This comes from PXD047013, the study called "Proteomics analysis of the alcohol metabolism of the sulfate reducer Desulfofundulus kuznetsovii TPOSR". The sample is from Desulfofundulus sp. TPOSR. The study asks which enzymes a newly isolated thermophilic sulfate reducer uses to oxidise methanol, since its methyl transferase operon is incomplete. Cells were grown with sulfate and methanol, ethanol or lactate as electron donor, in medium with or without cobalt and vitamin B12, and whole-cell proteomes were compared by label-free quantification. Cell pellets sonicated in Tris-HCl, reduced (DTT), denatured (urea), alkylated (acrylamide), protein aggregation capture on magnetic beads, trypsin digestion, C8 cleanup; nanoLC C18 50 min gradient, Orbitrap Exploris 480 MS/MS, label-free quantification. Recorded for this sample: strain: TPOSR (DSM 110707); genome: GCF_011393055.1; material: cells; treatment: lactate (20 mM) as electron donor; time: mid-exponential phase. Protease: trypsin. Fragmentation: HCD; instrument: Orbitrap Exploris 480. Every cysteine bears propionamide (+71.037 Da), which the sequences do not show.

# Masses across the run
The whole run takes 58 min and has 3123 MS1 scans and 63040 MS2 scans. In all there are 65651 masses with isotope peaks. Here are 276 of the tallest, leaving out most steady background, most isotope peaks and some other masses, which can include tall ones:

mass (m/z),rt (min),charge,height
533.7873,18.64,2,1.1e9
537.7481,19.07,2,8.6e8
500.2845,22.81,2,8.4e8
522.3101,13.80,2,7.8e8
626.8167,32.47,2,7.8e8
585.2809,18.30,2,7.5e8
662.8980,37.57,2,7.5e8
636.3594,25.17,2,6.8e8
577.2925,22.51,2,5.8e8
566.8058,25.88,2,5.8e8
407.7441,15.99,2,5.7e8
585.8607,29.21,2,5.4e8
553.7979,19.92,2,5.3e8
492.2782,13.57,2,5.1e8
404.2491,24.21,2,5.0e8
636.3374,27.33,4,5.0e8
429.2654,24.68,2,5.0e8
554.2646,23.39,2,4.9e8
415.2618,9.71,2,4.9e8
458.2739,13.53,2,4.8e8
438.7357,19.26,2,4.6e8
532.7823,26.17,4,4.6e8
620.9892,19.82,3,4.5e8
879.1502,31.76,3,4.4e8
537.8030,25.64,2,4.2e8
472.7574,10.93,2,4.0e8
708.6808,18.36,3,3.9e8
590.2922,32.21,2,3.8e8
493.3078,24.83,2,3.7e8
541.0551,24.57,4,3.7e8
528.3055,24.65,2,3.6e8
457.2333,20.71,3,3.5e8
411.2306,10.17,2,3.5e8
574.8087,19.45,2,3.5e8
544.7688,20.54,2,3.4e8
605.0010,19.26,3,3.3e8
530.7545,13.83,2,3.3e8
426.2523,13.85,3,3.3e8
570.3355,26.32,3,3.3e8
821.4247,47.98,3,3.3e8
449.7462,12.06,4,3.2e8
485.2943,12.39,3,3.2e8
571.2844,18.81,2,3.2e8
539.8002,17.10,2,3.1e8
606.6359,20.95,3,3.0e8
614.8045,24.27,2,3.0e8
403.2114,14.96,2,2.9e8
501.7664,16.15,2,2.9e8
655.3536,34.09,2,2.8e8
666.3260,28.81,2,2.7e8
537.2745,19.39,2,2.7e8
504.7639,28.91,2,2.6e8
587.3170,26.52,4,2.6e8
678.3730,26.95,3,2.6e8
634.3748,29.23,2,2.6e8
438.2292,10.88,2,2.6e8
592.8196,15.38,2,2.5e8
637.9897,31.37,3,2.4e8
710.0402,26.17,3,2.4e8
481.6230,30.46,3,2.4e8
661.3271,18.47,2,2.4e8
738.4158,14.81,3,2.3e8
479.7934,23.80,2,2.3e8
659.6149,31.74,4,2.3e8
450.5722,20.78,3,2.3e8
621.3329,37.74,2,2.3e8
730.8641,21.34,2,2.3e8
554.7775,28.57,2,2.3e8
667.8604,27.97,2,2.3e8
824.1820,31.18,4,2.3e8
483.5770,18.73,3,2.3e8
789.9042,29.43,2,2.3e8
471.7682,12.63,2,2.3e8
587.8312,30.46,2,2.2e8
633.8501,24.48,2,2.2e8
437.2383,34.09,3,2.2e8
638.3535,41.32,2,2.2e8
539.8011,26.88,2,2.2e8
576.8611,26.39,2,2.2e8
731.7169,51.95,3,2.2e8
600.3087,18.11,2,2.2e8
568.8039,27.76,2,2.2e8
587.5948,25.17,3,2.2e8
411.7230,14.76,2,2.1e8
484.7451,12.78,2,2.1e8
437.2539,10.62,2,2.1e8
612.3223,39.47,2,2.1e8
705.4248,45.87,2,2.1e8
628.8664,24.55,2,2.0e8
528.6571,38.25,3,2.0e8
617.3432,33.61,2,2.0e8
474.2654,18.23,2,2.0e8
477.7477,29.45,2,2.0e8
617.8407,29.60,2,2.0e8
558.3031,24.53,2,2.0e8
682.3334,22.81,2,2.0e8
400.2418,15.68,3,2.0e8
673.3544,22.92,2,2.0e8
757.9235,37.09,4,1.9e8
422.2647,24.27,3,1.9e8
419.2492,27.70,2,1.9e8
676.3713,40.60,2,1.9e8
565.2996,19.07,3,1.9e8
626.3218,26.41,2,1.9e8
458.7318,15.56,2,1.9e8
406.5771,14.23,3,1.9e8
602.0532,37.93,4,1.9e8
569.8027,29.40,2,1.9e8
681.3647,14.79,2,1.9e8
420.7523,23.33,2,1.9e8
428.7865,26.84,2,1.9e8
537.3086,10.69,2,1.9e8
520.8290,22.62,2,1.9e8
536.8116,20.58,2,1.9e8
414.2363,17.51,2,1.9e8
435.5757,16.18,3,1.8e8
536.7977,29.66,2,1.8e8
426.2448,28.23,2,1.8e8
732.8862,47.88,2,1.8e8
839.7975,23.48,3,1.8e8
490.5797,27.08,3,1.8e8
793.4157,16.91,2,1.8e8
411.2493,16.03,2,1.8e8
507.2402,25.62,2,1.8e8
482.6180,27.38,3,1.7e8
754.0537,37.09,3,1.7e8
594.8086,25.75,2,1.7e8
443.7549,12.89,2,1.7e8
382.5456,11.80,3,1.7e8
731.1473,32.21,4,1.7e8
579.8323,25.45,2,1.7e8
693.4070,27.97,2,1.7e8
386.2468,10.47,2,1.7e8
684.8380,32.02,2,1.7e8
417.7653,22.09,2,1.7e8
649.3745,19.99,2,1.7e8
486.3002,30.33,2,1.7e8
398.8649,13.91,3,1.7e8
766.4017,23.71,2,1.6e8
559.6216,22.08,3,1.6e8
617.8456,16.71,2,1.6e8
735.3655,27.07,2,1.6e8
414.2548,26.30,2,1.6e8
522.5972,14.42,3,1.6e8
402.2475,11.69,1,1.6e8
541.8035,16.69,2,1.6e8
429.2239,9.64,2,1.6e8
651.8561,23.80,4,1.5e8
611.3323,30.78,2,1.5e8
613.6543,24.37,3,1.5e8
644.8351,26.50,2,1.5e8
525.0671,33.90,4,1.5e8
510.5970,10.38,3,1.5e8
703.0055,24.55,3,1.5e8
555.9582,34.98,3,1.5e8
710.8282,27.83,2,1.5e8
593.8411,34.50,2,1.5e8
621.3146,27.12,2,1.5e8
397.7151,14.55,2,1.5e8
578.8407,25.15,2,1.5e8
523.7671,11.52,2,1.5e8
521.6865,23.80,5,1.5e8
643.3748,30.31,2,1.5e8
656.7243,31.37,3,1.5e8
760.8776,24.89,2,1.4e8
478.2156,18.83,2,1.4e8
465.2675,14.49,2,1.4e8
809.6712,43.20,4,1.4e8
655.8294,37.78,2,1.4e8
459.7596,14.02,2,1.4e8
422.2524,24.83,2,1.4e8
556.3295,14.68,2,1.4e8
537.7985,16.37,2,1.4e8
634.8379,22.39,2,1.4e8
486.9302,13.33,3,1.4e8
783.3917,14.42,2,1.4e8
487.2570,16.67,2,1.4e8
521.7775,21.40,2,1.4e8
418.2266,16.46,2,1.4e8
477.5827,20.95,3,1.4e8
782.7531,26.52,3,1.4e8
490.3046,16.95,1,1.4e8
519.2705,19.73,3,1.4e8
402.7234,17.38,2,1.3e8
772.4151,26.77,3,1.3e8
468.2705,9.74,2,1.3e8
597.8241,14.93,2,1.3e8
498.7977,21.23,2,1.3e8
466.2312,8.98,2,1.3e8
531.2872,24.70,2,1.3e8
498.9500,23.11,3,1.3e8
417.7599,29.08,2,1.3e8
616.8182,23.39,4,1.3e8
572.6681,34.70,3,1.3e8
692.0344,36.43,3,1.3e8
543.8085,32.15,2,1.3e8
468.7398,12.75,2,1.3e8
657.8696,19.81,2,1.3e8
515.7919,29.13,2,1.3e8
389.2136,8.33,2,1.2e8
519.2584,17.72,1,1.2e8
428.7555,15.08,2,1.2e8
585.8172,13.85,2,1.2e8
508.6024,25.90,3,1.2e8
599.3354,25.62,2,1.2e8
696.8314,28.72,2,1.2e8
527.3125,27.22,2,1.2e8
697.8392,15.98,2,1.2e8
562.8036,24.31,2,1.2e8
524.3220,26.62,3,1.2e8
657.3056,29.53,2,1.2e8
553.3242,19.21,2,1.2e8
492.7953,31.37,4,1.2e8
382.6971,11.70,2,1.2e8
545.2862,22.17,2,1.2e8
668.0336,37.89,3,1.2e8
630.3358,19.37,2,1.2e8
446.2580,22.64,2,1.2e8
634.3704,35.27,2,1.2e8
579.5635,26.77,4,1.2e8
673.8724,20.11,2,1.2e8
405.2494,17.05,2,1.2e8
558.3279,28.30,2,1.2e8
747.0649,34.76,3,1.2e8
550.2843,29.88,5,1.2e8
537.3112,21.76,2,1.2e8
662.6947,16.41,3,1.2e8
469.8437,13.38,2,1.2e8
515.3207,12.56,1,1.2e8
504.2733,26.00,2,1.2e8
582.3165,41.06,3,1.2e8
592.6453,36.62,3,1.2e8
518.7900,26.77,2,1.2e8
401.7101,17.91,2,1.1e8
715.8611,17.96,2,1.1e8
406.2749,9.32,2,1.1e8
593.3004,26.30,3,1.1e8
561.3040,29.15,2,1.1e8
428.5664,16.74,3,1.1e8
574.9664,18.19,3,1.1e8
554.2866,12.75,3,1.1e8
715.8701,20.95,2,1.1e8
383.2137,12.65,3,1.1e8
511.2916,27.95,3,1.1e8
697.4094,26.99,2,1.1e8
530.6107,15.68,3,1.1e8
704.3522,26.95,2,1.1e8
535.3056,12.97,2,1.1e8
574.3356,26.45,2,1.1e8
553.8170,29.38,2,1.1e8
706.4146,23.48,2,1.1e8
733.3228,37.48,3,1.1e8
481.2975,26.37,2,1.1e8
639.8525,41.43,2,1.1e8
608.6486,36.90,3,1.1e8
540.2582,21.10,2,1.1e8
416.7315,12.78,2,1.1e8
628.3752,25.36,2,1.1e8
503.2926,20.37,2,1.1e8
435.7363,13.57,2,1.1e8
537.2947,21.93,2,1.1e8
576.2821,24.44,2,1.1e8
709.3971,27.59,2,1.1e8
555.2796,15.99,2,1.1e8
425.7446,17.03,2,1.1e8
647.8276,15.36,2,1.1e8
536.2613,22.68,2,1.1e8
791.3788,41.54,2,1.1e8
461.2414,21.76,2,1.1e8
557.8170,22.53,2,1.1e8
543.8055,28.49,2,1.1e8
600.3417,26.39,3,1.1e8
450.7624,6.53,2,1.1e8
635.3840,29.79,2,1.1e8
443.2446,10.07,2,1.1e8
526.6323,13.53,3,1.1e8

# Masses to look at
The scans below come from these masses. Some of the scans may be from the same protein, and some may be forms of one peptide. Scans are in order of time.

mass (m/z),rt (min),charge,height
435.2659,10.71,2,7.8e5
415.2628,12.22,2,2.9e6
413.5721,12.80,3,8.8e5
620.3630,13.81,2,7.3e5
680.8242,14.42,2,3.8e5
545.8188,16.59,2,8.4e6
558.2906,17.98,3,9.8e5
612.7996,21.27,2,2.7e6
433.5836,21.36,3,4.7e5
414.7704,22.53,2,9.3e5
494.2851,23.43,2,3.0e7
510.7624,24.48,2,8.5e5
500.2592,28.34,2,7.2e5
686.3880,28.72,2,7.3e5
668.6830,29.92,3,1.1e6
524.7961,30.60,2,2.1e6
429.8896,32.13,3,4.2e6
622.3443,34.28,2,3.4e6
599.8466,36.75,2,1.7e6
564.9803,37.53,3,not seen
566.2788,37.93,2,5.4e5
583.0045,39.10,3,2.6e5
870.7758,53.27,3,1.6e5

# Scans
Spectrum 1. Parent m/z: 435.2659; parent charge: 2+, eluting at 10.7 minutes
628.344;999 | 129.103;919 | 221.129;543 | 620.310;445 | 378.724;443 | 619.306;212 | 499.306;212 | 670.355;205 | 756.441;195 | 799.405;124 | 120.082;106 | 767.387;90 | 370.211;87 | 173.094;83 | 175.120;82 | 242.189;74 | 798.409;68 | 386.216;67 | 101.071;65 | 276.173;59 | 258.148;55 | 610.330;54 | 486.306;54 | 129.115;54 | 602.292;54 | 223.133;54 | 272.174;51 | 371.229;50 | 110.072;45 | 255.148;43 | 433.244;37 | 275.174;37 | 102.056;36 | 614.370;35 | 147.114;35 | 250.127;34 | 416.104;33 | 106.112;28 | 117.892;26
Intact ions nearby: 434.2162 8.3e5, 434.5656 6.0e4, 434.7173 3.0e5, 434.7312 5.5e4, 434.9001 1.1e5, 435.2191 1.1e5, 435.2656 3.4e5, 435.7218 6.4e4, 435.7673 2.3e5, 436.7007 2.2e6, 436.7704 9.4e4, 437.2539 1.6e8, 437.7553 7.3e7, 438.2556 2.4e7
Candidates, best first: {"LKEINPR": "leaning"}
Ion assignments: immonium E (102.056), immonium R (129.115), y1 (175.120), b2 (242.189), y2-NH3 (255.148), y2 (272.174), y6-NH3++ (370.211), b3 (371.229), y6++ (378.724), y3 (386.216), y4 (499.306), y5-H2O (610.330), y5 (628.344), y6 (756.441)

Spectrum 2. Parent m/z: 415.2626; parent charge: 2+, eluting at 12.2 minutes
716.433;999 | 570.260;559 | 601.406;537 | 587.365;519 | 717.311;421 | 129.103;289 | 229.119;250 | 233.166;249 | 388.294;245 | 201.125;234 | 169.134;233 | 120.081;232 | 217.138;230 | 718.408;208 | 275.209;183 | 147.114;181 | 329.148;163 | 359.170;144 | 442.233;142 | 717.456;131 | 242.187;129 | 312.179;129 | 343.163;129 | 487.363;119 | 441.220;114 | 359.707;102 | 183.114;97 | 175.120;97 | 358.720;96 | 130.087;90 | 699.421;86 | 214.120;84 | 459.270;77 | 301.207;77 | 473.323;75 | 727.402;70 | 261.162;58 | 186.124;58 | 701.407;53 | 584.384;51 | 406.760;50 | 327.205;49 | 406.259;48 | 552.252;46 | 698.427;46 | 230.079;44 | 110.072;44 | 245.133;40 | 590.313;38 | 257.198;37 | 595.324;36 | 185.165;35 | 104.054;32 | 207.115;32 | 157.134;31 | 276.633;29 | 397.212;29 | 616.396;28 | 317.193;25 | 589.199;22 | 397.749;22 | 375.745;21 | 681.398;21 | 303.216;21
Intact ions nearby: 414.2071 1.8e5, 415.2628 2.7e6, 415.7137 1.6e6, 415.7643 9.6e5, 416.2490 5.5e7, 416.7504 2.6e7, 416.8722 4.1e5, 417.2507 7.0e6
Candidates, best first: {"LDNVLKK": "confident"}
Ion assignments: y1-H2O (129.103), y1-NH3 (130.087), y1 (147.114), a2 (201.125), b2 (229.119), y2-H2O (257.198), y2 (275.209), y5++ (301.207), int. NVL (327.205), int. DNV (329.148), b3 (343.163), y6++ (358.720), y3 (388.294), precursor-H2O++ (406.259), precursor-H2O++ iso1 (406.760), b4 (442.233), y4 (487.363), y5-NH3 (584.384), y5 (601.406), y6-H2O (698.427), y6 (716.433)

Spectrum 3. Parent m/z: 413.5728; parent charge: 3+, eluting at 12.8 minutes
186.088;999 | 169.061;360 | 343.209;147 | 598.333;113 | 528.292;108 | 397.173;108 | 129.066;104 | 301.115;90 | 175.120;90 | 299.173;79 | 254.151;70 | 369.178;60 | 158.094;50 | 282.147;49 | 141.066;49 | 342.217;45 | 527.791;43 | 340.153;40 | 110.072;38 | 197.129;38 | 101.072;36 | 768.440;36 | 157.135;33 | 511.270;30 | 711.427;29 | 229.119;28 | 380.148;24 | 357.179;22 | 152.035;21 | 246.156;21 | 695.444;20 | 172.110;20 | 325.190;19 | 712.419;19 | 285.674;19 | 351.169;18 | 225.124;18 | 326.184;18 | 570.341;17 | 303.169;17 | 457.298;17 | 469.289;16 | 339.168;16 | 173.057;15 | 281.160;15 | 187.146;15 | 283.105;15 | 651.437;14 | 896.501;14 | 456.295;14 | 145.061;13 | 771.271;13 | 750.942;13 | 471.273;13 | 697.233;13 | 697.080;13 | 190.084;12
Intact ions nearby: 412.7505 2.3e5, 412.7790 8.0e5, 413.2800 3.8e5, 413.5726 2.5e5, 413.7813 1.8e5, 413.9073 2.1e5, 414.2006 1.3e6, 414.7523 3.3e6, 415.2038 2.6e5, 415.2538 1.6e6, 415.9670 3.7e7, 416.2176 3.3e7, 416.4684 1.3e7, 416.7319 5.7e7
Candidates, best first: {"LQQDALNLPAR": "leaning"}
Ion assignments: immonium Q (101.072), y1-NH3 (158.094), y3++ (172.110), y1 (175.120), b2-NH3 (225.124), y2 (246.156), y5++ (285.674), y3-NH3 (326.184), y6++ (342.217), y3 (343.209), y4 (456.295), y5 (570.341), b8 (896.501)

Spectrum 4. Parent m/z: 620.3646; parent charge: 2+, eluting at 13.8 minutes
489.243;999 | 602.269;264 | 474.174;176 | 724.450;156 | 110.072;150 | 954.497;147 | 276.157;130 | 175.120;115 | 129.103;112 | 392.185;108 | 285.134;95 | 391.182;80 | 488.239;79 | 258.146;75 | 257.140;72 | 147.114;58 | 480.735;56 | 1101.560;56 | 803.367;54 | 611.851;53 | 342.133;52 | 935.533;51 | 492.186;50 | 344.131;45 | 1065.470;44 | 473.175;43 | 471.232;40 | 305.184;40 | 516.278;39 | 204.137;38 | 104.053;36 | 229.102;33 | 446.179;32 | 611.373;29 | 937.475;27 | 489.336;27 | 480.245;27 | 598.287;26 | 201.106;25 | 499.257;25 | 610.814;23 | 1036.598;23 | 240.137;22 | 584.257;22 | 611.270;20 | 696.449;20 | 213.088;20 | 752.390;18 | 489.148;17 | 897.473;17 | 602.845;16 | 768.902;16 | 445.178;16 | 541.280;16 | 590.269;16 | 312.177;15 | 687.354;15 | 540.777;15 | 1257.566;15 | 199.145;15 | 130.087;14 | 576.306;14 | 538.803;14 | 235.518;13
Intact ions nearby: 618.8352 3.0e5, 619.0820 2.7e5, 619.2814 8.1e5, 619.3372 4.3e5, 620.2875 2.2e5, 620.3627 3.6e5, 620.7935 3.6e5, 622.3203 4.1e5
Candidates, best first: {"RIVLAGNPNTGK": "fairly confident"}
Ion assignments: y1-H2O (129.103), y1-NH3 (130.087), y1 (147.114), y2 (204.137), y3 (305.184), y5-NH3 (499.257), y5 (516.278), b11-NH3++ (538.803), precursor-H2O++ (611.373), precursor-NH3++ (611.851), y7 (687.354), b7 (724.450), b9 (935.533), b10 (1036.598)

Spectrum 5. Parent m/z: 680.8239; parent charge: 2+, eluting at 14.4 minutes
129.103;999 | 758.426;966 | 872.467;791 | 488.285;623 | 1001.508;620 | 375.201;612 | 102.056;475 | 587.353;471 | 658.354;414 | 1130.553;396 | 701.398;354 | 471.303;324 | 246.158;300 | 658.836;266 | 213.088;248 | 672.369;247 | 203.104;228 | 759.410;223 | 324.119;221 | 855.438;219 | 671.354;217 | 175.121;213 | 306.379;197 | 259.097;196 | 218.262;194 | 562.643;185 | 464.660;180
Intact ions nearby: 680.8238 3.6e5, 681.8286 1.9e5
Candidates, best first: {"ETEENGNVIEAR": "confident"}
Ion assignments: a1 (102.056), y1 (175.121), a2 (203.104), b2-H2O (213.088), y2 (246.158), int. EE (259.097), y3 (375.201), y4 (488.285), y5 (587.353), y6 (701.398), y7 (758.426), y8-NH3 (855.438), y8 (872.467), y9 (1001.508), y10 (1130.553)

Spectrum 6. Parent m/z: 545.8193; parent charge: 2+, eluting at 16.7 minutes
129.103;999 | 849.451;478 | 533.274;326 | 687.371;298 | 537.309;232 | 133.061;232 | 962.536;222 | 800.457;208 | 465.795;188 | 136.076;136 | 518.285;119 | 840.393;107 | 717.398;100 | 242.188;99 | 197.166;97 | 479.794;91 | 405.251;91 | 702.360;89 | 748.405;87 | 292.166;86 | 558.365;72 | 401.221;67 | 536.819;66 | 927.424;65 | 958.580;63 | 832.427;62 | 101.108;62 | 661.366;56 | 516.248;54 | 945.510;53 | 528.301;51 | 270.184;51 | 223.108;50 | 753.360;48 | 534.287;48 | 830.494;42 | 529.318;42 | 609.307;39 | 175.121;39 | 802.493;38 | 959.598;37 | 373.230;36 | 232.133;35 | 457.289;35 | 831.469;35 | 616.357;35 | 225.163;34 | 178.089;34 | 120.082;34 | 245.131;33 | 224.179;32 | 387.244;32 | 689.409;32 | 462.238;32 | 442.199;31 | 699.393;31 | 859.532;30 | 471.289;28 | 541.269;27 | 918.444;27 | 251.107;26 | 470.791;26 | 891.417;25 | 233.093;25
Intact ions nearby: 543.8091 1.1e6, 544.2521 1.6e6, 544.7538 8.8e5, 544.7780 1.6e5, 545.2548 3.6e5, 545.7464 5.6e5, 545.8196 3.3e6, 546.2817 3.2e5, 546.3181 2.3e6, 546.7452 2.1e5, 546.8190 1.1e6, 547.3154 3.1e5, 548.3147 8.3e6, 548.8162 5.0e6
Candidates, best first: {"KLTSKPFGVN": "confident"}
Ion assignments: a1 (101.108), immonium F (120.082), y1 (133.061), b2-H2O (224.179), b2-NH3 (225.163), y2 (232.133), b2 (242.188), int. PF (245.131), int. PFGV (401.221), b9-H2O++ (470.791), b9-H2O++ iso1 (471.289), b9++ (479.794), y5-NH3 (516.248), y5 (533.274), precursor-H2O++ (536.819), precursor-NH3++ (537.309), b5 (558.365), y6 (661.366), y7 (748.405), b7 (802.493), y8-NH3 (832.427), y8 (849.451), y9-NH3 (945.510), b9 (958.580), y9 (962.536)

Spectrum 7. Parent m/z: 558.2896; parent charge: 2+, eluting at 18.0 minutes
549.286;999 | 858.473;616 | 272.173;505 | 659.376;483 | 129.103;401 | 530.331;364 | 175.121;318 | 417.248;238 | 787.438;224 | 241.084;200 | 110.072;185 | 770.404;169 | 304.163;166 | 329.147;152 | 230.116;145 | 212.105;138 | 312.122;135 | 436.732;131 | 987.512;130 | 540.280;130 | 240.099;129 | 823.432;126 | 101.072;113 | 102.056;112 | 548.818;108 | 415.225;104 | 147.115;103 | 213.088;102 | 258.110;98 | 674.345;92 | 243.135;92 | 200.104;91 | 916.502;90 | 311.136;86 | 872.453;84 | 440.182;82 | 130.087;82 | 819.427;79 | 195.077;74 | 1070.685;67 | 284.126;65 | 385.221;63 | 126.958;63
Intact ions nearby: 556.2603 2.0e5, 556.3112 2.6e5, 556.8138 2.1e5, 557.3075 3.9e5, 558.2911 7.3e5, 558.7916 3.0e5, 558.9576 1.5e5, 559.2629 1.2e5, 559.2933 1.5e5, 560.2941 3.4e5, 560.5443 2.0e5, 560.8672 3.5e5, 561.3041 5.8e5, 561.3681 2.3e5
Candidates, best first: {"QEAQELIER": "confident"}
Ion assignments: a1 (101.072), immonium E (102.056), y1 (175.121), int. AQ (200.104), a2 (230.116), b2-H2O (240.099), b2-NH3 (241.084), int. EL (243.135), b2 (258.110), y2 (304.163), b3-H2O (311.136), b3-NH3 (312.122), b3 (329.147), y3 (417.248), b4-NH3 (440.182), y4 (530.331), precursor-H2O++ (549.286), y5 (659.376), y6-NH3 (770.404), y6 (787.438), y7 (858.473), y8 (987.512)

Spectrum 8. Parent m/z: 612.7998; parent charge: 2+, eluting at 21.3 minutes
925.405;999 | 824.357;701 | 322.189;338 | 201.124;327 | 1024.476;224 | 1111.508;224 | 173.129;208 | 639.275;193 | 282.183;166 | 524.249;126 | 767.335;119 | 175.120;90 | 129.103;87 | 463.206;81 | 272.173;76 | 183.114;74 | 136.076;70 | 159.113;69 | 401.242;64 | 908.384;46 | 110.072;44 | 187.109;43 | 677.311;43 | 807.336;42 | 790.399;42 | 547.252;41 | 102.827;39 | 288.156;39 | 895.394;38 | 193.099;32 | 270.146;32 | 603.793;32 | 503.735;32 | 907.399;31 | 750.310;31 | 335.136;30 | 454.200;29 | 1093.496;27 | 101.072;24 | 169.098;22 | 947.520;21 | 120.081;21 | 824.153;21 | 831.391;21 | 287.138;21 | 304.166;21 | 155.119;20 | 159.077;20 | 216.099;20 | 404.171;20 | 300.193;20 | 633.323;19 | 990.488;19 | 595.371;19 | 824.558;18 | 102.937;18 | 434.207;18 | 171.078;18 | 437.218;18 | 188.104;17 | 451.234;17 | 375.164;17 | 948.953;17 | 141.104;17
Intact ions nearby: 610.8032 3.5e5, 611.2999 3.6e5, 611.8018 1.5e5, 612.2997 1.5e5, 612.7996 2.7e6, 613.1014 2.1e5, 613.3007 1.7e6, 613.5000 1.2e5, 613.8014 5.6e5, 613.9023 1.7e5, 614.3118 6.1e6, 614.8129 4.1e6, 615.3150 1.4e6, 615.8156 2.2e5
Candidates, best first: {"LSVTGQDSDFR": "confident"}
Ion assignments: immonium Q (101.072), immonium F (120.081), int. TG (159.077), int. SV-CO (159.113), int. SV-H2O (169.098), a2 (173.129), y1 (175.120), b2-H2O (183.114), int. SV (187.109), b2 (201.124), int. SVT-H2O (270.146), b3-H2O (282.183), int. TGQ (287.138), int. SVT (288.156), b3 (300.193), y2 (322.189), y6-H2O++ (375.164), b4 (401.242), y7-NH3++ (404.171), y3 (437.218), y8-H2O++ (454.200), y8++ (463.206), y9-H2O++ (503.735), y4 (524.249), y10-H2O++ (547.252), precursor-H2O++ (603.793), y5 (639.275), y6-NH3 (750.310), y6 (767.335), y7-NH3 (807.336), y7 (824.357), y8-H2O (907.399), y8-NH3 (908.384), y8 (925.405), y9 (1024.476), y10-H2O (1093.496), y10 (1111.508)

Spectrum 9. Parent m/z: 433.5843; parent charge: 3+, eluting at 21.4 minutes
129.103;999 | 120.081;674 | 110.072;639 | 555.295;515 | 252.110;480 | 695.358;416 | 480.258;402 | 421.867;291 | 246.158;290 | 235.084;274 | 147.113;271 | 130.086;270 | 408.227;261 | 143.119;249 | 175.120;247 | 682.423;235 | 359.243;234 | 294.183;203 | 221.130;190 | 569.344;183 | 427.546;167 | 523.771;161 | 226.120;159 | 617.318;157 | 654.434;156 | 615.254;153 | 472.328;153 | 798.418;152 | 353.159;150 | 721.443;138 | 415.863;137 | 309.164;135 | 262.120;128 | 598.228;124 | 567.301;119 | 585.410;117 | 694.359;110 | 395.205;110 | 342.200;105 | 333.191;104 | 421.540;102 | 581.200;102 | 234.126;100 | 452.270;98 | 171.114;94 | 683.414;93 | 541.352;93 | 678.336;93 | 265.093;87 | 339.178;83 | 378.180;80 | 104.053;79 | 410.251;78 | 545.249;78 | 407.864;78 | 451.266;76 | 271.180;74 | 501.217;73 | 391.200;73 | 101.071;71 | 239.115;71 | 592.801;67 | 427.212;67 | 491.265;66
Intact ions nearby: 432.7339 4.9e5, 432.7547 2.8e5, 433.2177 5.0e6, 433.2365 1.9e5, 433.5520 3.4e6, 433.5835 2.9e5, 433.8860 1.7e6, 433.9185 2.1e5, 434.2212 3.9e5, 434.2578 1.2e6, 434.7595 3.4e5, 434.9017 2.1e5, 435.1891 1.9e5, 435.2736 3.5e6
Candidates, best first: {"LREGLIHFASR": "leaning"}
Ion assignments: immonium H (110.072), immonium F (120.081), y1 (175.120), y5++ (309.164), y3 (333.191), b7++ (410.251), y4 (480.258), a5 (541.352), b5 (569.344), y5 (617.318), a6 (654.434), b6 (682.423)

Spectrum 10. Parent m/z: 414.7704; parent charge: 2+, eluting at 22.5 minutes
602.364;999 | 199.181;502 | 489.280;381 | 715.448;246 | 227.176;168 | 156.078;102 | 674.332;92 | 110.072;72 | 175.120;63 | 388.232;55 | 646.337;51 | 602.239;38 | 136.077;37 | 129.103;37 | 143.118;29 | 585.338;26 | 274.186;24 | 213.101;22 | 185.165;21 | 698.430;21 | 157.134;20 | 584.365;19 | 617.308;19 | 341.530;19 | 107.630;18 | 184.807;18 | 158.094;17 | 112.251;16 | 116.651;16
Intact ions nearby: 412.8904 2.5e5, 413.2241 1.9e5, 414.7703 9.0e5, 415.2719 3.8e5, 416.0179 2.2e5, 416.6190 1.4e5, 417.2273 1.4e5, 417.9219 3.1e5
Candidates, best first: {"ILIQSVR": "fairly confident"}
Ion assignments: y1-NH3 (158.094), y1 (175.120), a2 (199.181), b2 (227.176), y2 (274.186), y4 (489.280), y5-NH3 (585.338), y5 (602.364), y6 (715.448)

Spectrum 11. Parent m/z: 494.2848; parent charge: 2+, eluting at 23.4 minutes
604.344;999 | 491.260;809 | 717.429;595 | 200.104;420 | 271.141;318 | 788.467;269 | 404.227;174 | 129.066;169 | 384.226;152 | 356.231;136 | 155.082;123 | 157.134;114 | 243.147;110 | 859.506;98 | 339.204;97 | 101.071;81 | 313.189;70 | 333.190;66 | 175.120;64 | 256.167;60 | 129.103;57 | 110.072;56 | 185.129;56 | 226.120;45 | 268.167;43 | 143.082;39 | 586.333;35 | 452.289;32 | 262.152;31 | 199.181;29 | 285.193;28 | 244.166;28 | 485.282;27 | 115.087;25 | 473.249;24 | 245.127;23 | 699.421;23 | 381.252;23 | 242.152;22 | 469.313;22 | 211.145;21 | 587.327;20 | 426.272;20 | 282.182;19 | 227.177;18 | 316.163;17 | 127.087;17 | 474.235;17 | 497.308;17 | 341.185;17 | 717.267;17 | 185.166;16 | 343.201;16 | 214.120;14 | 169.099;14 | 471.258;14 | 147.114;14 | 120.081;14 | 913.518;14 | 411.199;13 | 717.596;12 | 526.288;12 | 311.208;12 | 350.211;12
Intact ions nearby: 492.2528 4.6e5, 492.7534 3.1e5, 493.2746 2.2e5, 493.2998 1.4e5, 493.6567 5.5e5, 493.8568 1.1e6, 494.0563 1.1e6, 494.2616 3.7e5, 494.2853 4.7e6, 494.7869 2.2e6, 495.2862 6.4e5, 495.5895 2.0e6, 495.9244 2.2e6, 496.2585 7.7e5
Candidates, best first: {"GAAALLSAASR": "confident"}
Ion assignments: a2 (101.071), int. AA-CO (115.087), b2 (129.066), int. AA (143.082), int. AL-CO (157.134), y1 (175.120), int. AL (185.129), int. LL-CO (199.181), b3 (200.104), int. AAA (214.120), int. LL (227.177), a4 (243.147), y2-NH3 (245.127), int. AAL (256.167), y2 (262.152), b4 (271.141), y3-NH3 (316.163), y3 (333.190), int. LSAA (343.201), y7-H2O++ (350.211), a5 (356.231), b5 (384.226), y4 (404.227), a6 (469.313), y5-H2O (473.249), y5-NH3 (474.235), precursor-H2O++ (485.282), y5 (491.260), b6 (497.308), y6-H2O (586.333), y6 (604.344), y7-H2O (699.421), y7 (717.429), y8 (788.467), y9 (859.506), y10-NH3 (913.518)

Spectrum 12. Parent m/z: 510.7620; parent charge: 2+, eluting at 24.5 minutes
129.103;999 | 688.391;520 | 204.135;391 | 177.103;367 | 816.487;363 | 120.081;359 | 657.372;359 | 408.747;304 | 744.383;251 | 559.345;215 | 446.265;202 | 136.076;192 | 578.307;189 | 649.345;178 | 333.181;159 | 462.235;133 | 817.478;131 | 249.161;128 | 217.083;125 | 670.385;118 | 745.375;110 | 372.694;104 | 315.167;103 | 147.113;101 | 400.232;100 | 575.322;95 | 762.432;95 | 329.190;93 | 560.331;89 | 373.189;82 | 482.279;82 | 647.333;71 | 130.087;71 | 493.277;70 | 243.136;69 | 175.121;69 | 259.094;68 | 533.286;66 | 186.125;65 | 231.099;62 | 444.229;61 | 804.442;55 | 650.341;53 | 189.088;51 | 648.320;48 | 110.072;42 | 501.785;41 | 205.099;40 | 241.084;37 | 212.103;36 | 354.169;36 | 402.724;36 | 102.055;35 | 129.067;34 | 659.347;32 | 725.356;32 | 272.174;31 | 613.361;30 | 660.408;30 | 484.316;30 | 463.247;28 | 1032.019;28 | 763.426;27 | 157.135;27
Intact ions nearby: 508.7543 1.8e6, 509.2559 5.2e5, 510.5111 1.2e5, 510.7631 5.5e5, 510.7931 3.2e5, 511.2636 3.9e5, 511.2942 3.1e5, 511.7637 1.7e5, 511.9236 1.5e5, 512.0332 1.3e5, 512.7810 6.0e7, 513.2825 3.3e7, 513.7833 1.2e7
Candidates, best first: {"TDFPNLSAR": "fairly confident"}
Ion assignments: immonium F (120.081), y1 (175.121), a2 (189.088), b2 (217.083), y6++ (329.190), y7++ (402.724), y6 (657.372), y7 (804.442)
Further peaks fit a co-eluting peptide: GFKEILEGK, 2+, precursor 510.79. Ions: y1 (147.113), y2 (204.135), b2 (205.099), y3 (333.181), y4 (446.265), b4 (462.235), y5 (559.345), b5 (575.322), y6 (688.391), y7 (816.487)

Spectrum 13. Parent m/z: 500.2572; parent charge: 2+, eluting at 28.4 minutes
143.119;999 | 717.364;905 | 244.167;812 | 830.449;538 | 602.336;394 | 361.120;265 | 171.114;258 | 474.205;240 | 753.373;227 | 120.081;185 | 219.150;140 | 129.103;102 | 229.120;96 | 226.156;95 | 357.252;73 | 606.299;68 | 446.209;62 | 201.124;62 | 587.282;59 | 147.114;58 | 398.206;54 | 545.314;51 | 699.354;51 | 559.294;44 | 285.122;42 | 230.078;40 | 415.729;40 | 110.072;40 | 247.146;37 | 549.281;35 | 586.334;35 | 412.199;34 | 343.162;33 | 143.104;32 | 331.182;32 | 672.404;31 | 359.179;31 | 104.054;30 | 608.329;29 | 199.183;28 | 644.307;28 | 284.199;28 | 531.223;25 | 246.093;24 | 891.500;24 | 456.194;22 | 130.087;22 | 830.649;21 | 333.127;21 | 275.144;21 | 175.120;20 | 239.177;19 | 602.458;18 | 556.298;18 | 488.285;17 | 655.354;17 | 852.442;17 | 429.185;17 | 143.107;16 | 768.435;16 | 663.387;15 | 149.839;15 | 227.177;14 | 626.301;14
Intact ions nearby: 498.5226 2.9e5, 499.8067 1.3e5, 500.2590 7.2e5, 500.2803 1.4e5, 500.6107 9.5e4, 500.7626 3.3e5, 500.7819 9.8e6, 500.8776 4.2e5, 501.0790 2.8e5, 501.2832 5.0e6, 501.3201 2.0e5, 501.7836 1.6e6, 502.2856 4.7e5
Candidates, best first: {"FVFGPNYR": "fairly confident"}
Ion assignments: immonium F (120.081), y1 (175.120), a2 (219.150), b2 (247.146), y4++ (275.144), y4 (549.281), y5 (606.299), y6 (753.373), y7 (852.442)
Further peaks fit a co-eluting peptide: GIIDGGMIPK, 2+, precursor 500.78. Ions: y1 (147.114), b2 (171.114), y2 (244.167), b3 (284.199), y3 (357.252), y5 (545.314), y6 (602.336), b7 (644.307), y7 (717.364), y8 (830.449)

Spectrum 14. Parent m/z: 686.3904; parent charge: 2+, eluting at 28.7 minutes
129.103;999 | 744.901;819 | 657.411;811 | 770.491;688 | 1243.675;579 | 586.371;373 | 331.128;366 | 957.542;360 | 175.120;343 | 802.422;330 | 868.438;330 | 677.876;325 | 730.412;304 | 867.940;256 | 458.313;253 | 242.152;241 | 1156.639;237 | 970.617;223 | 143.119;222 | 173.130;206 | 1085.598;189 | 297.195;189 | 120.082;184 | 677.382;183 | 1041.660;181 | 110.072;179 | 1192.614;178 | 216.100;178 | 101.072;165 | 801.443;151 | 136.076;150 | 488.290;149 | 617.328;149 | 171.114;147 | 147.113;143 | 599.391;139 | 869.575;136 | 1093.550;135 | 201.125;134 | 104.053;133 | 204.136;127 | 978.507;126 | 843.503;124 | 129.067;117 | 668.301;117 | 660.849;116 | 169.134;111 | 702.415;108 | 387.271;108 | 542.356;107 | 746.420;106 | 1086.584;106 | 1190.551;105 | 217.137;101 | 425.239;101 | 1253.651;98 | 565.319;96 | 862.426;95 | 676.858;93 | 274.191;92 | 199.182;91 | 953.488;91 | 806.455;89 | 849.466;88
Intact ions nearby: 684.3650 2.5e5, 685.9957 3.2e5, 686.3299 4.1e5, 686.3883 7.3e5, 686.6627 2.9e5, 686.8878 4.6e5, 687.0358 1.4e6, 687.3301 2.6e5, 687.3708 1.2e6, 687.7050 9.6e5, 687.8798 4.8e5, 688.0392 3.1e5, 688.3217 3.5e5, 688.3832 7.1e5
Candidates, best first: {"KSAQNLLEAIER": "confident"}
Ion assignments: immonium Q (101.072), y1 (175.120), y4 (488.290), y5 (617.328), precursor-H2O++ (677.382), precursor-NH3++ (677.876), y6 (730.412), y7 (843.503), y8 (957.542), y9 (1085.598), y10 (1156.639), y11 (1243.675)

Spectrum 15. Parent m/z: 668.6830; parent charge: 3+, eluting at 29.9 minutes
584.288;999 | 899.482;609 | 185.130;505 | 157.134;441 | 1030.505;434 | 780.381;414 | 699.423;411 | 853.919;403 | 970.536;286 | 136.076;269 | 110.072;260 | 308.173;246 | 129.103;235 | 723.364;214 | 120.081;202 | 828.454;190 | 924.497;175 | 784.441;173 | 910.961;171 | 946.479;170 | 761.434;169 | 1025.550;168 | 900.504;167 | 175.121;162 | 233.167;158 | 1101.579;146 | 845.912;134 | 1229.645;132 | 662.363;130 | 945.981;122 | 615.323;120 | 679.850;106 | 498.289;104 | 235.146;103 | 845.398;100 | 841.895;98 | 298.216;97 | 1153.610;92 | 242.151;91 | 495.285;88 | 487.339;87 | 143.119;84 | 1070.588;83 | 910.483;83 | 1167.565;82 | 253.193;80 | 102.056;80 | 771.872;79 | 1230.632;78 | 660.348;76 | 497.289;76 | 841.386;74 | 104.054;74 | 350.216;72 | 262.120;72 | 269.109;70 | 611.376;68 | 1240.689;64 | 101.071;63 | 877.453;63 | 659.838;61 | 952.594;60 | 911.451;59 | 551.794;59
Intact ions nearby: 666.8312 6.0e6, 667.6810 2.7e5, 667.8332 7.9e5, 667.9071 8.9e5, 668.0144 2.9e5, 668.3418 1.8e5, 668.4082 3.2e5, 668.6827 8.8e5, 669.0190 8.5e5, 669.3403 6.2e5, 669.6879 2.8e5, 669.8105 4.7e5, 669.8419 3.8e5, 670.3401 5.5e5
Candidates, best first: {"LALFNSEQMAAEPDKIAR": "confident"}
Ion assignments: immonium Q (101.071), immonium E (102.056), immonium M (104.054), immonium F (120.081), a2 (157.134), y1 (175.121), b2 (185.130), int. FN (262.120), b3 (298.216), y6++ (350.216), y4 (487.339), y11++ (615.323), y12++ (679.850), y6 (699.423), y13++ (723.364), y14-NH3++ (771.872), y14++ (780.381), y7 (828.454), y15-NH3++ (845.398), y15++ (853.919), y17++ (945.981), y17++ iso1 (946.479), y9 (970.536), y10 (1101.579), y11 (1229.645)

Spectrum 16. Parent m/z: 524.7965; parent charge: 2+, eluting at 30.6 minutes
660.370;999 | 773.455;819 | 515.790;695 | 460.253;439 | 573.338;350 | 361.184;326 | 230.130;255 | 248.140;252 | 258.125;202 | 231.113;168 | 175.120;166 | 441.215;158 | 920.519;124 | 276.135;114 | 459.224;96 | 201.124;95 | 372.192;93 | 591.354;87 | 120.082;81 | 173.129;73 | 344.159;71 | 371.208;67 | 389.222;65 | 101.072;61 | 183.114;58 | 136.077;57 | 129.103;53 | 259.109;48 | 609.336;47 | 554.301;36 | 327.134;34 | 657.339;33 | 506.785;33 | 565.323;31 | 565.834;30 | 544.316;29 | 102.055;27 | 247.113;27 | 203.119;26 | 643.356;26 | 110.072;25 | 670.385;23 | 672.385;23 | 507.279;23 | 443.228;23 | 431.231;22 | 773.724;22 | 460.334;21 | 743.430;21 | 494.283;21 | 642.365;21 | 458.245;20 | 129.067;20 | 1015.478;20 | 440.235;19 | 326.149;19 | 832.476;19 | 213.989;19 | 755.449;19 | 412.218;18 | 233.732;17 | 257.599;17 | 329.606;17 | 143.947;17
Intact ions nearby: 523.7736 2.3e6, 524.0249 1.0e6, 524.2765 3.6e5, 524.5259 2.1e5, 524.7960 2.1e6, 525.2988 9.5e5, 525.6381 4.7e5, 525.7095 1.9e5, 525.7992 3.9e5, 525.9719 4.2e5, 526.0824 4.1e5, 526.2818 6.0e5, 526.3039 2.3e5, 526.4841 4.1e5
Candidates, best first: {"QFLSLVGER": "confident"}
Ion assignments: a1 (101.072), immonium E (102.055), immonium F (120.082), int. LS-CO (173.129), y1 (175.120), int. LS-H2O (183.114), int. LS (201.124), a2 (248.140), b2-H2O (258.125), b2-NH3 (259.109), b2 (276.135), y3-NH3 (344.159), y3 (361.184), b3-H2O (371.208), b3-NH3 (372.192), b3 (389.222), y4-NH3 (443.228), b4-H2O (458.245), b4-NH3 (459.224), y4 (460.253), precursor-H2O++ (515.790), y5 (573.338), y6-H2O (642.365), y6 (660.370), y7-H2O (755.449), y7 (773.455), y8 (920.519)

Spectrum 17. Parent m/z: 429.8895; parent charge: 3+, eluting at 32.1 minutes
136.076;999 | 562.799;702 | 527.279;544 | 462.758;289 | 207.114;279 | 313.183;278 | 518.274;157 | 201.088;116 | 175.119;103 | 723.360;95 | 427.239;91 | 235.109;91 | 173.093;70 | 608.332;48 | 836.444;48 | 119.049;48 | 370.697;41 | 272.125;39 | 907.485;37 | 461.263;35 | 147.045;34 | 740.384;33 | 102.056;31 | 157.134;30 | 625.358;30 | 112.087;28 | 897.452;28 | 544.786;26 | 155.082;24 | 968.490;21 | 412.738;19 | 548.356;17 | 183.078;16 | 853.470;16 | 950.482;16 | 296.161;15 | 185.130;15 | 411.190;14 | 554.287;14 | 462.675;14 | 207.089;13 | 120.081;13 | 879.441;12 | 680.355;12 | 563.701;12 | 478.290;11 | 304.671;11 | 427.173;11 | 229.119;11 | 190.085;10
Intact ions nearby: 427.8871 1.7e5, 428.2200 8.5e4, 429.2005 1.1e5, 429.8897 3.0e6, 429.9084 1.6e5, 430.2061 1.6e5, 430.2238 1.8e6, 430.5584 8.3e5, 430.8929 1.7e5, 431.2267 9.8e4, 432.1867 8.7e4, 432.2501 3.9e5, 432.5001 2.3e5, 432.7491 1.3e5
Candidates, best first: {"YAEALDFFRR": "confident"}
Ion assignments: immonium E (102.056), immonium R-NH3 (112.087), immonium F (120.081), immonium Y (136.076), int. AL-CO (157.134), int. AE-CO (173.093), y1 (175.119), int. AE-H2O (183.078), int. AL (185.130), int. AE (201.088), a2 (207.114), int. LD (229.119), b2 (235.109), int. AEA (272.125), y4-NH3++ (304.671), y4++ (313.183), y5++ (370.697), y6++ (427.239), y3-NH3 (461.263), y7++ (462.758), y3 (478.290), y8-H2O++ (518.274), y8++ (527.279), y9-NH3++ (554.287), y9++ (562.799), y4-NH3 (608.332), y4 (625.358), y5-NH3 (723.360), y5 (740.384), y6-NH3 (836.444), y6 (853.470), y7-NH3 (907.485)

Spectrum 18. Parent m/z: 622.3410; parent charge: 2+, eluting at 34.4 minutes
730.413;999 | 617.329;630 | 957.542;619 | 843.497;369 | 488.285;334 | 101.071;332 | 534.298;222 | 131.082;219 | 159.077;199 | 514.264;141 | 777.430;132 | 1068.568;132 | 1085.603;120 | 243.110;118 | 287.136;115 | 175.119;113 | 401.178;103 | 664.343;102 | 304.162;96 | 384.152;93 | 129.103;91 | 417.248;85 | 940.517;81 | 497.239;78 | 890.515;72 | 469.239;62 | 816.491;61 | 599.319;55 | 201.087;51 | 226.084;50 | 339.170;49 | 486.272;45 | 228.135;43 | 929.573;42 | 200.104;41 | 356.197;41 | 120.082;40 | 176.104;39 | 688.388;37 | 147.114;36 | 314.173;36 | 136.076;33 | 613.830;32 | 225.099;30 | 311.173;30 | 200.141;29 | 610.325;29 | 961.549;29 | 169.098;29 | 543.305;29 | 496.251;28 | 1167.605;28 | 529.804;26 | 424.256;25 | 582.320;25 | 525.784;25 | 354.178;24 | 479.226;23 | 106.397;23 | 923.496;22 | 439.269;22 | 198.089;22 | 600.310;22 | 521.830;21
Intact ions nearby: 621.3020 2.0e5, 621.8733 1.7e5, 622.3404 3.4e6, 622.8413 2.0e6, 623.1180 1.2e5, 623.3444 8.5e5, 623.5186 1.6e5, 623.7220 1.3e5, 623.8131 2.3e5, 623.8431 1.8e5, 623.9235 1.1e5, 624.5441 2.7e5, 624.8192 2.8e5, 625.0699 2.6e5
Compared with scan 14, this peptide measures about 128.10 Da lighter. Recurring here: that scan's y1, y4, y5, y6, y7, y8 and y9.
Candidates, best first: {"SAQNLLEAIER": "confident"}
Ion assignments: immonium Q (101.071), a2 (131.082), b2 (159.077), y1 (175.119), int. AQ (200.104), int. NL-CO (200.141), int. EA (201.087), int. NL (228.135), int. QN (243.110), b3 (287.136), y2 (304.162), int. LEA (314.173), int. QNL (356.197), b4-NH3 (384.152), b4 (401.178), y3 (417.248), a5 (486.272), y4 (488.285), b5-H2O (496.251), b5-NH3 (497.239), b5 (514.264), y9-H2O++ (534.298), y9++ (543.305), y5-H2O (599.319), b6-NH3 (610.325), precursor-NH3++ (613.830), y5 (617.329), y6 (730.413), y7 (843.497), b9-NH3 (923.496), b9 (940.517), y8 (957.542), y9-NH3 (1068.568), y9 (1085.603)
Further peaks fit a co-eluting peptide: AGGPALLFENVR, 2+, precursor 622.35. Ions: b5 (354.178), y5 (664.343), y6 (777.430), y7 (890.515), y8 (961.549)

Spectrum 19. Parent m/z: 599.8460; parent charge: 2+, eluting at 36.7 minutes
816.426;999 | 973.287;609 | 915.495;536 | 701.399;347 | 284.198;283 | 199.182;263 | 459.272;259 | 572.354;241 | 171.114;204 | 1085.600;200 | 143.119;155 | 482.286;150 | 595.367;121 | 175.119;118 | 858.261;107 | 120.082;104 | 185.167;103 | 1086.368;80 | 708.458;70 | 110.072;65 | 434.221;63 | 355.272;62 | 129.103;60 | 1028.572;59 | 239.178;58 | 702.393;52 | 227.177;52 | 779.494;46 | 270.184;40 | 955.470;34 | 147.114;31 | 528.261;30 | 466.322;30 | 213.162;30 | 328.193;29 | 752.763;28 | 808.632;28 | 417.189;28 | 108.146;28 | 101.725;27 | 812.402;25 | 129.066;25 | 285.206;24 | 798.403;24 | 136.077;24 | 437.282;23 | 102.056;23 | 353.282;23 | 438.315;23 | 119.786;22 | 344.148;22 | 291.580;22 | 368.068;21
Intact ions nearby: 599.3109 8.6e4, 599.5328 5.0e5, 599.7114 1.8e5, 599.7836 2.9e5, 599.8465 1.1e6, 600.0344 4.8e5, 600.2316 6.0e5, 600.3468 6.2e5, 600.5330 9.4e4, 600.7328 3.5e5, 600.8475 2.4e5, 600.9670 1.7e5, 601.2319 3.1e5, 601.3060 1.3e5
Candidates, best first: {"LGLVDELGNLR": "confident"}
Ion assignments: immonium E (102.056), a2 (143.119), b2 (171.114), y1 (175.119), int. LV-CO (185.167), int. LV (213.162), int. GLV (270.184), b3 (284.198), int. VDE (344.148), y4 (459.272), y5 (572.354), y6 (701.399), y7 (816.426), y8 (915.495), y9 (1028.572), y10 (1085.600)

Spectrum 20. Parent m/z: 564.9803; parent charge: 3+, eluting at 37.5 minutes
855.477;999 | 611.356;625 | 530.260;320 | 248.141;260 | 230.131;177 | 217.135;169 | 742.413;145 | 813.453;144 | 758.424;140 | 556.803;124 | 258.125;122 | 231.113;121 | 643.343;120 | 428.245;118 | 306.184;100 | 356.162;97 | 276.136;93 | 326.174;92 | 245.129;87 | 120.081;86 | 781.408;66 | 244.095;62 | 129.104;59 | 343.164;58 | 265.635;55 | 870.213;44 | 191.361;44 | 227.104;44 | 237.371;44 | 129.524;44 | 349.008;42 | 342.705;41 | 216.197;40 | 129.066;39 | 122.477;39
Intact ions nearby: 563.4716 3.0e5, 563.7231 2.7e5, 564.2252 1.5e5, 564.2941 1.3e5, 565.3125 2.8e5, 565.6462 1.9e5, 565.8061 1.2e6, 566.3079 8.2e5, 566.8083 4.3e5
Candidates, best first: {"AGDVIPEVVAVIPEER": "confident"}
Ion assignments: b2 (129.066), b3 (244.095), y4++ (265.635), int. PEV (326.174), b4 (343.164), y4 (530.260), y5 (643.343), y6 (742.413), b8 (781.408), y7 (813.453)

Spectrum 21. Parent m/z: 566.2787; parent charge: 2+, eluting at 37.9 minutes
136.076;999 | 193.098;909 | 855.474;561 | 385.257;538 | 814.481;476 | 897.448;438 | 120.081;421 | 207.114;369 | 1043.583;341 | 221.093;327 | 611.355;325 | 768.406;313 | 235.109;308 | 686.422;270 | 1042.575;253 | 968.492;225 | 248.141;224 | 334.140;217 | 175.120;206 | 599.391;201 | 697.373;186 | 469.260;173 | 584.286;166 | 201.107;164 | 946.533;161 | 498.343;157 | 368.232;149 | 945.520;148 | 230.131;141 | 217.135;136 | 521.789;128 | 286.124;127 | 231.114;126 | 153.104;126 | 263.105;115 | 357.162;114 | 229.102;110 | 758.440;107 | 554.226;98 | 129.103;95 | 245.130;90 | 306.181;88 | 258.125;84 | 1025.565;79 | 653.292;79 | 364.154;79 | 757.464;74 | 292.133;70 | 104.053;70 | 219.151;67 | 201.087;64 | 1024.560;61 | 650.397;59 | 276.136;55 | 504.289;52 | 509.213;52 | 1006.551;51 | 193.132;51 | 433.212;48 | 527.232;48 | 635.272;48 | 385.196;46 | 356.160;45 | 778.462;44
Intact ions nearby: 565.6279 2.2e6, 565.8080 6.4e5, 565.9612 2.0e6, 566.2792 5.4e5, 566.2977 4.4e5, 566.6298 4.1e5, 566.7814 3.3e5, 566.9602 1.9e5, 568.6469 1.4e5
Relative to scan 17, this peptide measures about 156.10 Da lighter. Shared peaks include that scan's b2 and y1. Moved by the same mass: that scan's y4 to 469.260 (y3 here), y5 to 584.286 (y4 here), y6 to 697.373 (y5 here).
Candidates, best first: {"YAEALDFFR": "confident"}
Ion assignments: immonium F (120.081), immonium Y (136.076), y1 (175.120), a2 (207.114), b2 (235.109), b3 (364.154), y3 (469.260), y4 (584.286), y5 (697.373), y6 (768.406), y7 (897.448), y8 (968.492)
Further peaks fit a co-eluting peptide: GYADFVPMGASTIPLR, 3+, precursor 565.63. Ions: b2 (221.093), b3 (292.133), y3 (385.257), y4 (498.343), b5 (554.226), y5 (599.391), y6 (686.422), y7 (757.464), y8 (814.481), y9 (945.520), y10 (1042.575)

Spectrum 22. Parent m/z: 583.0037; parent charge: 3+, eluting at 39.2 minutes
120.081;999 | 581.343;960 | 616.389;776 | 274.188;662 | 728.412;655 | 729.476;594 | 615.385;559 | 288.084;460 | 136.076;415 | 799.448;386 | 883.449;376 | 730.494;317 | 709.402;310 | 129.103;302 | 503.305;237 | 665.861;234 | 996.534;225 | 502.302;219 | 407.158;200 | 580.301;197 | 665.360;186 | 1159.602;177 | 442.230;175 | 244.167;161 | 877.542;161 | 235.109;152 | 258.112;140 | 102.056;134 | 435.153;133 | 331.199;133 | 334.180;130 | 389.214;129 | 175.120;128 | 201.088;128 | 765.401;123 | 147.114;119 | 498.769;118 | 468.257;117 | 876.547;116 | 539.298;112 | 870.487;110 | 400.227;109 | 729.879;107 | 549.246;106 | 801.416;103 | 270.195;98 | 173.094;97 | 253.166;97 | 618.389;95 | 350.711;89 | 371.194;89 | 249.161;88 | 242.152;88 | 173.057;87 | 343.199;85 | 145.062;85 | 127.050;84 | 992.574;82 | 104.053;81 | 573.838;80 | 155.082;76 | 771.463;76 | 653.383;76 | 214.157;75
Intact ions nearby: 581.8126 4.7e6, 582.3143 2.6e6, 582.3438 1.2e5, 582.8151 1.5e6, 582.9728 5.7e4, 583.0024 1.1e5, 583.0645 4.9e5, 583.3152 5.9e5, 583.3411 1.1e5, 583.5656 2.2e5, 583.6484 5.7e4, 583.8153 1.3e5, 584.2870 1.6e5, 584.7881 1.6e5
Candidates, best first: no peptide assigned
Several fragments fit a peptide of similar m/z: LRPVDFAAEGLYLCGLAHSPK, 4+, precursor 582.81. Ions: y1 (147.114), y2 (244.167), b2 (270.195), y3 (331.199), y4 (468.257), y5 (539.298), b5 (581.343), y7 (709.402), b6 (728.412), b7 (799.448), b8 (870.487), y8 (883.449), y9 (996.534)

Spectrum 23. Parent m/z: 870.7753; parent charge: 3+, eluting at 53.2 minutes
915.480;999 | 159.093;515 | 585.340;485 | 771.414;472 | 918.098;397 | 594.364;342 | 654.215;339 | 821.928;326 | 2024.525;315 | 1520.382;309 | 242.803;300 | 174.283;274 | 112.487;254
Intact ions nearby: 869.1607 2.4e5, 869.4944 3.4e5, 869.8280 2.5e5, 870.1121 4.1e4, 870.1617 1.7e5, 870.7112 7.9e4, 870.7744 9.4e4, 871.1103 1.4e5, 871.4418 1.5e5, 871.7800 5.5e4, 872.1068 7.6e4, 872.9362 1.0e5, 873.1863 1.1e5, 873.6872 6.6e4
Candidates, best first: {"APNVLVLPGDFGWDDVGSWPALER": "tentative"}
Ion assignments: immonium W (159.093), y5 (585.340), b6 (594.364), y6 (771.414), y8 (915.480)

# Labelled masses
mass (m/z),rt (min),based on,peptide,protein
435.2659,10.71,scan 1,LKEINPR (uncertain),-
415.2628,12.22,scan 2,LDNVLKK,Ferrous iron transport protein B (A0A1M6J5A2)
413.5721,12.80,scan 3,LQQDALNLPAR (uncertain),"DUF763 domain-containing protein (A0A1M6G6A5), if the peptide is right"
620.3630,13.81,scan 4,RIVLAGNPNTGK,Ferrous iron transport protein B (A0A1M6J5A2)
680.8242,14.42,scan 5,ETEENGNVIEAR,mannose-1-phosphate guanylyltransferase (A0A1M6FSL7)
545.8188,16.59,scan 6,KLTSKPFGVN,Probable nitronate monooxygenase (A0A1M6EL38)
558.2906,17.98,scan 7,QEAQELIER,ligA
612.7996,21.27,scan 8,LSVTGQDSDFR,Cyclic nucleotide-binding domain-containing protein (A0A1M6AJ54)
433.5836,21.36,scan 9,LREGLIHFASR (uncertain),"ligA, if the peptide is right"
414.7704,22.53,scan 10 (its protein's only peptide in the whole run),ILIQSVR,ytaF (rests on one peptide)
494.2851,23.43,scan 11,GAAALLSAASR,Probable nitronate monooxygenase (A0A1M6EL38)
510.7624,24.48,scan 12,TDFPNLSAR,Cyclic nucleotide-binding domain-containing protein (A0A1M6AJ54)
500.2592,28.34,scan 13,FVFGPNYR,"Amino acid/amide ABC transporter membrane protein 1, HAAT family (A0A1M6DJR1)"
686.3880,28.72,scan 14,KSAQNLLEAIER,ligA
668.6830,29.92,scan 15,LALFNSEQMAAEPDKIAR,Cyclic nucleotide-binding domain-containing protein (A0A1M6AJ54)
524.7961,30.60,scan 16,QFLSLVGER,mannose-1-phosphate guanylyltransferase (A0A1M6FSL7)
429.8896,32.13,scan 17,YAEALDFFRR,Cyclic nucleotide-binding domain-containing protein (A0A1M6AJ54)
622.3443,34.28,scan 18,SAQNLLEAIER,ligA
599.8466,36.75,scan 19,LGLVDELGNLR,Protease-4 (A0A1M6KBX2)
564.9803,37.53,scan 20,AGDVIPEVVAVIPEER,ligA
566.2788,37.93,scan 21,YAEALDFFR,Cyclic nucleotide-binding domain-containing protein (A0A1M6AJ54)
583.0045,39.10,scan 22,unassigned,-
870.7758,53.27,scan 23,APNVLVLPGDFGWDDVGSWPALER (uncertain),"mannose-1-phosphate guanylyltransferase (A0A1M6FSL7), if the peptide is right"

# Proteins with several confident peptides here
- Scans 2 and 4: 2 peptides of Ferrous iron transport protein B (SAMN02745219_02510, A0A1M6J5A2, Desulfofundulus thermosubterraneus). These scans cover residues 19-30 and 476-482 of its 658 residues.
- Scans 5 and 16: 2 peptides of mannose-1-phosphate guanylyltransferase (SAMN02745219_01535, A0A1M6FSL7, Desulfofundulus thermosubterraneus). These scans cover residues 26-34 and 284-295 of its 357 residues. Scan 23 may belong here too.
- Scans 6 and 11: 2 peptides of Probable nitronate monooxygenase (SAMN02745219_01236, A0A1M6EL38, Desulfofundulus thermosubterraneus). These scans cover residues 41-50 and 281-291 of its 297 residues.
- Scans 7, 14, 18 and 20: 4 peptides of DNA ligase (ligA, A0A1M6IUE0, Desulfofundulus thermosubterraneus). These scans cover residues 380-395, 490-501 and 612-620 of its 668 residues. Scan 9 may belong here too.
- Scans 8, 12, 15, 17 and 21: 5 peptides of Cyclic nucleotide-binding domain-containing protein (SAMN02745219_00165, A0A1M6AJ54, Desulfofundulus thermosubterraneus). These scans cover residues 152-162, 188-196, 231-248 and 310-319 of its 363 residues.